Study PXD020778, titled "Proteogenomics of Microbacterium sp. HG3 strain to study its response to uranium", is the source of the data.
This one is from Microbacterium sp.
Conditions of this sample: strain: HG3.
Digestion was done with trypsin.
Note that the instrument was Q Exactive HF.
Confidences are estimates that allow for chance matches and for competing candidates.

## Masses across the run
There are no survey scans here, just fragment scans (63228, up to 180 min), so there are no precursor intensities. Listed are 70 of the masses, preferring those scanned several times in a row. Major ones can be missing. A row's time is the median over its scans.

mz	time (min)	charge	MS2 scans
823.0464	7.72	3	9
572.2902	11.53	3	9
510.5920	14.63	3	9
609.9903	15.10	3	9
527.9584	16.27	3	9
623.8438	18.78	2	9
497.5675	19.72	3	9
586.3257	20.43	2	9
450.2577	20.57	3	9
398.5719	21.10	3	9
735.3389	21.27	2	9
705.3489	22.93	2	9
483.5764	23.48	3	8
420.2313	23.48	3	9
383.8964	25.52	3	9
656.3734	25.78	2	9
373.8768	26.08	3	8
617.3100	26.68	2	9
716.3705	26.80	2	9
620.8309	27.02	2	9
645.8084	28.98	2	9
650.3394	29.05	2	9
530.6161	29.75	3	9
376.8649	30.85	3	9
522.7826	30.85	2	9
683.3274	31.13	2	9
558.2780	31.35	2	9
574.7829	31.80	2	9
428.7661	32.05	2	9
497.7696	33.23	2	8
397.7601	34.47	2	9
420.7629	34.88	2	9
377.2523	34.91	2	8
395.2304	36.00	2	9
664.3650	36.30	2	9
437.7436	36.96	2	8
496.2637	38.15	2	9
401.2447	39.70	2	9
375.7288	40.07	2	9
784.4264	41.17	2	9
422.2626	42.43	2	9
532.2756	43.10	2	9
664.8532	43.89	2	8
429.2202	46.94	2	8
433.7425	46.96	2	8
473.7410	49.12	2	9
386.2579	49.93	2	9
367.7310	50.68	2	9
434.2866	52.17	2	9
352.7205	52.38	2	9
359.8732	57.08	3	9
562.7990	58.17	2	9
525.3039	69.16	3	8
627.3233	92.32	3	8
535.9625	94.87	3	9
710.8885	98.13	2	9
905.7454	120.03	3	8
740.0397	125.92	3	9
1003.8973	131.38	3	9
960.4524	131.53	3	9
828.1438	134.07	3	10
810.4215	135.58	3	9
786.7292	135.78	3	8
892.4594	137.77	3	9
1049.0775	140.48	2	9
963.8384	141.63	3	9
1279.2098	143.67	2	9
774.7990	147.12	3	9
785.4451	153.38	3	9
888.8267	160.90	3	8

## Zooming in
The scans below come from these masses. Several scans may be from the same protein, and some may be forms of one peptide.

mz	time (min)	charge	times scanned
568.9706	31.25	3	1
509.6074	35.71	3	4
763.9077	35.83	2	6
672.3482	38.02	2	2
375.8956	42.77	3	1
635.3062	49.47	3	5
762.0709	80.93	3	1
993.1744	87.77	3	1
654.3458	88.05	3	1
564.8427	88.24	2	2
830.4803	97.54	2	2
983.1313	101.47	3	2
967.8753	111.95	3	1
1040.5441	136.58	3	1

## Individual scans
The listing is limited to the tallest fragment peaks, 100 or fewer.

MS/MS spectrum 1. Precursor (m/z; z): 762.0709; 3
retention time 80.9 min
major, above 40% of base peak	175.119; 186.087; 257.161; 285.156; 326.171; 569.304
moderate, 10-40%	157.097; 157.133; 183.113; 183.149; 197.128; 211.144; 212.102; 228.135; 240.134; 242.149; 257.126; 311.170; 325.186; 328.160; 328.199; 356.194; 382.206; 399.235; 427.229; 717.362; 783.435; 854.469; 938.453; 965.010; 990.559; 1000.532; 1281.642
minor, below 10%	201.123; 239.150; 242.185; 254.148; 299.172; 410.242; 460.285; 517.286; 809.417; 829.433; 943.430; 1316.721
Marked peaks: a4 = 257.161; b3 = 186.087; y1 = 175.119; b4 = 285.156; a5 = 328.199; y6 = 717.362; y20++ = 1000.532; b5 = 356.194; a6 = 399.235; int AGV = 228.135; int VAA = 242.149; b6 = 427.229; y19++ = 965.010; y4 = 517.286; y8-H2O = 943.430; y16++ = 829.433; int AGVA = 299.172
Putative IDs:
1. GAGVAAVTGALGALTLQ[+0.9840]DAEGRER [favoured, 65%]
2. none of these [outside chance, 35%]

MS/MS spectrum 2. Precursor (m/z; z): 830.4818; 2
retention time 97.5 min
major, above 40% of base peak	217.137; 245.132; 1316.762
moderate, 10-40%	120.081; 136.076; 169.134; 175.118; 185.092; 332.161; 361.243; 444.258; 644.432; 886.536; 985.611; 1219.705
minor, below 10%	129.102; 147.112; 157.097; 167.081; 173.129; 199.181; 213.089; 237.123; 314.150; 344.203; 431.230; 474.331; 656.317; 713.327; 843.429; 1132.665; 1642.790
Marked peaks: b2 = 245.132; a2 = 217.137; y12 = 1316.762; y8 = 886.536; Imm-F = 120.081; int PS = 185.092; y11 = 1219.705; y3 = 361.243; y6 = 644.432; y9 = 985.611; int PSF = 332.161; y1 = 147.112; y10 = 1132.665; int PSF-H2O = 314.150; int PS-H2O = 167.081; int PS-CO = 157.097; y1-H2O = 129.102; int VPSF = 431.230; b3 = 344.203; y4 = 474.331
Putative IDs:
1. IMVPSFVNQGIITLK [secure, 99%]

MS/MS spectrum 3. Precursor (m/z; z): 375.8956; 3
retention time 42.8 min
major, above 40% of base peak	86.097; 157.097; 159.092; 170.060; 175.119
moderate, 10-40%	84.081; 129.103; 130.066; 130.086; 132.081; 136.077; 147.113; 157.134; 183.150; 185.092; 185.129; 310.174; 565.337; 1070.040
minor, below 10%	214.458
Marked peaks: no assignments
Putative IDs: no confident match

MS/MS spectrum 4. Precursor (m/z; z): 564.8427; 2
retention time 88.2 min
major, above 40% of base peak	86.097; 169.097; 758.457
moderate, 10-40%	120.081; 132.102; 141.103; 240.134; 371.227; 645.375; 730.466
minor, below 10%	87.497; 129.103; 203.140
Marked peaks: Imm-L/I = 86.097; b6 = 758.457; int PA = 169.097; b5 = 645.375; y1 = 132.102; int PAA = 240.134; a6 = 730.466; Imm-F = 120.081; int PA-CO = 141.103; y4 = 371.227; y2 = 203.140
Putative IDs:
1. RVEIFIPAAL [probable, 90%]

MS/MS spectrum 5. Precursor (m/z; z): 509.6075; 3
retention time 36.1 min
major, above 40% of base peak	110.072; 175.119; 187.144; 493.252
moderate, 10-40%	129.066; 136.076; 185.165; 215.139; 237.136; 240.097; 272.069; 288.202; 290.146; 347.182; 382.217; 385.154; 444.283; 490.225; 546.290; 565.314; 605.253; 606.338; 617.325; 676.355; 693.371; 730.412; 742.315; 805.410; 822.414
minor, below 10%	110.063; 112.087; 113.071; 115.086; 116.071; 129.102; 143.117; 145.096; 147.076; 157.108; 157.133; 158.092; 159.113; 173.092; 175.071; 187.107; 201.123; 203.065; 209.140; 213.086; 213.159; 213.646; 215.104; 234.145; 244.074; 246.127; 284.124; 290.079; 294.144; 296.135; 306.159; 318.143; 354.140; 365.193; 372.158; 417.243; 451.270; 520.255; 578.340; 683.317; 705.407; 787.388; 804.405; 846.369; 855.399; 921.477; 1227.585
Marked peaks: Imm-H = 110.072; y1 = 175.119; b4 = 493.252; Imm-Y = 136.076; y6 = 822.414; y2 = 288.202; b5 = 606.338; y5 = 693.371; y4 = 565.314; b2 = 237.136; y5++ = 347.182; y5-NH3 = 676.355; y7 = 921.477; b3 = 365.193; y6-H2O = 804.405; a5 = 578.340; y3 = 451.270; y1-NH3 = 158.092; b6 = 705.407; a2 = 209.140; Imm-R-NH3 = 112.087; y1-H2O = 157.108
Putative IDs:
1. HVQQLVEQNYLR [secure, 99%]

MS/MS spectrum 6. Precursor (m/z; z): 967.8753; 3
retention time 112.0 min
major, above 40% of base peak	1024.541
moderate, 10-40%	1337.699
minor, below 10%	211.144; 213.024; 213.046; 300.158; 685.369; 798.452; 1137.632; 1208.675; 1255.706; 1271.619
Marked peaks: y10 = 1024.541; y13 = 1337.699; y11 = 1137.632; y8 = 798.452; b13 = 1255.706; y12 = 1208.675; y7 = 685.369; int VEA = 300.158; b4-NH3++ = 211.144
Putative IDs:
1. VLKPAASTLAGVM[+15.9949]PLVEALPEILGEGGPR [probable, 90%]

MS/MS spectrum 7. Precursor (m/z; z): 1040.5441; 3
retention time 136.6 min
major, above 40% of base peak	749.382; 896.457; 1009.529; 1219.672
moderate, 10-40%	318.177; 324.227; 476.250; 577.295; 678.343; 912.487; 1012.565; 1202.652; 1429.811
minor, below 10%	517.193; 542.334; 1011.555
Marked peaks: y12 = 1219.672; y9 = 896.457; y10 = 1009.529; y8 = 749.382; y7 = 678.343; y14 = 1429.811; y6 = 577.295; y5 = 476.250; int LPL = 324.227; y3 = 318.177; b9 = 912.487; y12-NH3 = 1202.652; b10 = 1011.555; int PLLFA = 542.334
Putative IDs:
1. AVLGNLSAWVYGTGADDPLPLLFATTGTNGK [probable, 90%]

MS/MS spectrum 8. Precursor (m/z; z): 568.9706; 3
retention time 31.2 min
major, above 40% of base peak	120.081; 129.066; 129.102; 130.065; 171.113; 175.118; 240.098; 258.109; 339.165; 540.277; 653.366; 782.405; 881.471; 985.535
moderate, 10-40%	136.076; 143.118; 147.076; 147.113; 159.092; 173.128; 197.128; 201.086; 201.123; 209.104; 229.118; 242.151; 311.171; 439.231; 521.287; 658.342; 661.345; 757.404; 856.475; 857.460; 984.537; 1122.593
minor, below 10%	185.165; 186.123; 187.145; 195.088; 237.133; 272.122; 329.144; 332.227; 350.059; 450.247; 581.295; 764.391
Marked peaks: b2 = 171.113; y1 = 175.118; y9 M+1 = 985.535; Imm-F = 120.081; y9 = 984.537; y5 = 658.342; y4 = 521.287; a2 = 143.118; b3 = 242.151; y7 = 856.475; y6 = 757.404; y3 = 450.247; int AEA = 272.122; int GAEA = 329.144
Putative IDs:
1. LGAEAAAHGAVVHAFQR [secure, 99%]
From: ROK family transcriptional regulator (PWF71_00820, A0AAJ5VBK7, Microbacterium maritypicum)
Likely interfering peptide: EQVEITTYR, 2+, precursor 569.79. Ions: b2 = 258.109; y3 = 439.231; y4 = 540.277; y5 = 653.366; y6 = 782.405; y7 = 881.471

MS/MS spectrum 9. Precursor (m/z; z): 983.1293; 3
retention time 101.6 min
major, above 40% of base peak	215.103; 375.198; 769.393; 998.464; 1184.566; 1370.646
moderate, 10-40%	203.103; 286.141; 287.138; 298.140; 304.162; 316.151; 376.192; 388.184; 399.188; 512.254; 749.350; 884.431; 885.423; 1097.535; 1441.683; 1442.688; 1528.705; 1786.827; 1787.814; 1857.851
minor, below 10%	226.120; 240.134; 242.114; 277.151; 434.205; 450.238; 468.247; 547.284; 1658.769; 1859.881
Marked peaks: y11 = 1184.566; y7 = 769.393; b2 = 215.103; y9 = 998.464; y12 = 1370.646; y3 = 375.198; y4 = 512.254; b3 = 316.151; b3-H2O = 298.140; b4-H2O = 399.188; y10 = 1097.535; y14 = 1528.705; int TT = 203.103; y2-NH3 = 287.138; y17 = 1857.851; y8 = 884.431; b7 = 749.350; y2 = 304.162; int TTGQ = 388.184; y13 = 1441.683; y7-H2O++ = 376.192; y8-NH3++ = 434.205
Putative IDs:
1. DVTTGQFLDIAEESAWSVNDGSLHAER [secure, 99%]

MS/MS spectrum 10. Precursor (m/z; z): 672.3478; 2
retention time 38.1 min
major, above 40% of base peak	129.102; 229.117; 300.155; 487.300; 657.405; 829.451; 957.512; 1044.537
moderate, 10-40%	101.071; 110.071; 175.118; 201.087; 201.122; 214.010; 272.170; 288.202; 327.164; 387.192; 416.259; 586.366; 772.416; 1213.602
Marked peaks: b2 = 229.117; y8 = 829.451; y4 = 487.300; y10 = 1044.537; y9 = 957.512; y6 = 657.405; b3 = 300.155; y1 = 175.118; y5 = 586.366; Imm-Q = 101.071; a2 = 201.122; y7 = 772.416; b4 = 387.192; y2 = 288.202; y3 = 416.259
Putative IDs:
1. IDASQGDAVAQLR [secure, 99%]
From: Alcohol dehydrogenase catalytic domain-containing protein (F6W70_09440, A0AAD3X5D6, Microbacterium maritypicum)

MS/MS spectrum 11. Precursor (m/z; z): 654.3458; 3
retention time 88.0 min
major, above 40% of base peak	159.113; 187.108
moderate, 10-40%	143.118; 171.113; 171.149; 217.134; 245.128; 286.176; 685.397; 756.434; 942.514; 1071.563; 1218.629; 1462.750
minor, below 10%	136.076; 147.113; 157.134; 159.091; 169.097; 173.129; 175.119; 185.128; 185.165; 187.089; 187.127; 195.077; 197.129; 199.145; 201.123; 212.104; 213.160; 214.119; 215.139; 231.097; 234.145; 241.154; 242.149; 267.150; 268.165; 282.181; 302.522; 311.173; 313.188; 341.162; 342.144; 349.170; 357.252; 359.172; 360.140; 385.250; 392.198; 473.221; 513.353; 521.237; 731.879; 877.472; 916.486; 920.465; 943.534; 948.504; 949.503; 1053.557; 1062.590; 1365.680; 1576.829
Marked peaks: a2 = 159.113; b2 = 187.108; int VV-CO = 171.149; b3 = 286.176; y10 = 1218.629; y8 = 942.514; int PF = 245.128; y9 = 1071.563; y7 = 756.434; y6 = 685.397; int PF-CO = 217.134; y12 = 1462.750; int VV = 199.145; y4 = 513.353; int NPF = 359.172; int VN = 214.119; y1 = 147.113; y11 = 1365.680; int PFF = 392.198; Imm-W = 159.091; int NP = 212.104; int PFFE = 521.237; b2-H2O = 169.097; y12++ = 731.879; y3 = 357.252; b4 = 385.250; b3-H2O = 268.165; y9-H2O = 1053.557; int VNP = 311.173
Putative IDs:
1. SVVVNPFFEWAGDRPLK [secure, 99%]
Likely interfering peptide: AVAAITEELLASAKEIDSK, 3+, precursor 653.69. Ions: b2 = 171.113; y2 = 234.145; b3 = 242.149; b4 = 313.188; y3 = 349.170; y9 = 948.504

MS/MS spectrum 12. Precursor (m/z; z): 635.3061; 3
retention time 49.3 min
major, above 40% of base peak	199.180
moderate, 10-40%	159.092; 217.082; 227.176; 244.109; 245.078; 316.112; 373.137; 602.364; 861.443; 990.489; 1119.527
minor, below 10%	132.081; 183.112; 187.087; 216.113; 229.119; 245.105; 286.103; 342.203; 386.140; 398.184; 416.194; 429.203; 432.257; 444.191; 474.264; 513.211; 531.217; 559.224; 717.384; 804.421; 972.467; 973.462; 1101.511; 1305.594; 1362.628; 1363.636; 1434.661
Marked peaks: a2 = 199.180; Imm-W = 159.092; y8 = 861.443; int DE = 245.078; y5 = 602.364; y9 = 990.489; y10 = 1119.527; b2 = 227.176; int DE-CO = 217.082; int GW = 244.109; int DEAG = 373.137; int DEA = 316.112; y12 M+1 = 1363.636; y3 = 432.257; int LD = 229.119; y6 = 717.384; y12 = 1362.628; int GW-CO = 216.113; b3 = 342.203; y7 = 804.421; y10-H2O = 1101.511; y9-NH3 = 973.462; y9-H2O = 972.467; int EAGW = 444.191
Putative IDs:
1. LLDEAGWEEGSDGIREK [secure, 99%]

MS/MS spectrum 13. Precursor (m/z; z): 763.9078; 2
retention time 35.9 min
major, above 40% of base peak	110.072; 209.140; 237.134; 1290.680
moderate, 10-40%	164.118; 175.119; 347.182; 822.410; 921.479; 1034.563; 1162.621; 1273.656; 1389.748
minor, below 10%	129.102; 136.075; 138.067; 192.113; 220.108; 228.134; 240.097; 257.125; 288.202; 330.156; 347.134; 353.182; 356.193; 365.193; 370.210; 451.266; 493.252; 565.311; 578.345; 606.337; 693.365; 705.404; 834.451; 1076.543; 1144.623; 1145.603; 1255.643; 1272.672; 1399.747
Same neutral mass as scan 5, in a different charge state and at about the same time. Recurring here: that scan's b6, y1, y2, y3, y4, y5, y6 and y7.
Marked peaks: a2 = 209.140; y10 = 1290.680; b2 = 237.134; Imm-H = 110.072; b3-H2O = 347.182; y9 = 1162.621; y7 = 921.479; y8 = 1034.563; y11 = 1389.748; y6 = 822.410; y10-NH3 = 1273.656; y1 = 175.119; y5 = 693.365; b4 = 493.252; b5 = 606.337; b3 = 365.193; y10-H2O = 1272.672; b6 = 705.404; Imm-Y = 136.075; int VQ = 228.134; y9-NH3 = 1145.603; int VQQ = 356.193; a5 = 578.345; y3 = 451.266; y4 = 565.311; b7 = 834.451; y2 = 288.202; int QQ = 257.125; b9 = 1076.543; int QQL = 370.210
Putative IDs:
1. HVQQLVEQNYLR [secure, 99%]

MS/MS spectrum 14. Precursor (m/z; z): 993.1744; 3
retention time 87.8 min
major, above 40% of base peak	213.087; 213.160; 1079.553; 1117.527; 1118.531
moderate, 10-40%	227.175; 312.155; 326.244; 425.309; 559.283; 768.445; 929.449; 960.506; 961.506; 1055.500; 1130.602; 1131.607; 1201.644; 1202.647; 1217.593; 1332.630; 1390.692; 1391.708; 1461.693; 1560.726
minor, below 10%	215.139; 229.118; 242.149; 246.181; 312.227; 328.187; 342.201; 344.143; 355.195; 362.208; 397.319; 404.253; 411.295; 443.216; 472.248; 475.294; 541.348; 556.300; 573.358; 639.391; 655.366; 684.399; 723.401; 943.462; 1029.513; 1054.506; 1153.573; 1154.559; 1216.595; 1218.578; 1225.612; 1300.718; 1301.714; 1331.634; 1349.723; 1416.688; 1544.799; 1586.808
Marked peaks: b21-NH3++ = 1118.531; y10 = 1079.553; y13 = 1390.692; b8 = 929.449; b11 M+1 = 1217.593; int PDV = 312.155; b11 = 1216.595; y7 = 723.401; b3 = 362.208; y5 = 475.294; int AGL = 242.149; y4 = 404.253
Putative IDs:
1. VVYPGFEHVSTAQVAPDVPC[+57.0215]VTFAGLSK with an M+2 precursor [favoured, 75%]
2. VVYPGFEHVSTAQ[+0.9840]VAPDVPC[+57.0215]VTFAGLSK with an M+1 precursor [outside chance, 15%]
The 1 Da shift has two readings: isotope or deamidation.

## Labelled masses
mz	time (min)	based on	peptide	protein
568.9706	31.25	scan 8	LGAEAAAHGAVVHAFQR	ROK family transcriptional regulator (A0AAJ5VBK7)
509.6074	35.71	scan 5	HVQQLVEQNYLR	-
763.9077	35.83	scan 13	HVQQLVEQNYLR	-
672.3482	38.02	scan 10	IDASQGDAVAQLR	Alcohol dehydrogenase catalytic domain-containing protein (A0AAD3X5D6)
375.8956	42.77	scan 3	no label	-
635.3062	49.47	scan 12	LLDEAGWEEGSDGIREK	-
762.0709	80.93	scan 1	GAGVAAVTGALGALTLQ[+0.9840]DAEGRER (uncertain)	-
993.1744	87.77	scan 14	VVYPGFEHVSTAQVAPDVPC[+57.0215]VTFAGLSK with an M+2 precursor (uncertain)	-
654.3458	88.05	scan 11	SVVVNPFFEWAGDRPLK	-
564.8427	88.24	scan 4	RVEIFIPAAL	-
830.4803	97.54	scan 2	IMVPSFVNQGIITLK	-
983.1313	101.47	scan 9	DVTTGQFLDIAEESAWSVNDGSLHAER	-
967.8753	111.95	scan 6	VLKPAASTLAGVM[+15.9949]PLVEALPEILGEGGPR	-
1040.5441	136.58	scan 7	AVLGNLSAWVYGTGADDPLPLLFATTGTNGK	-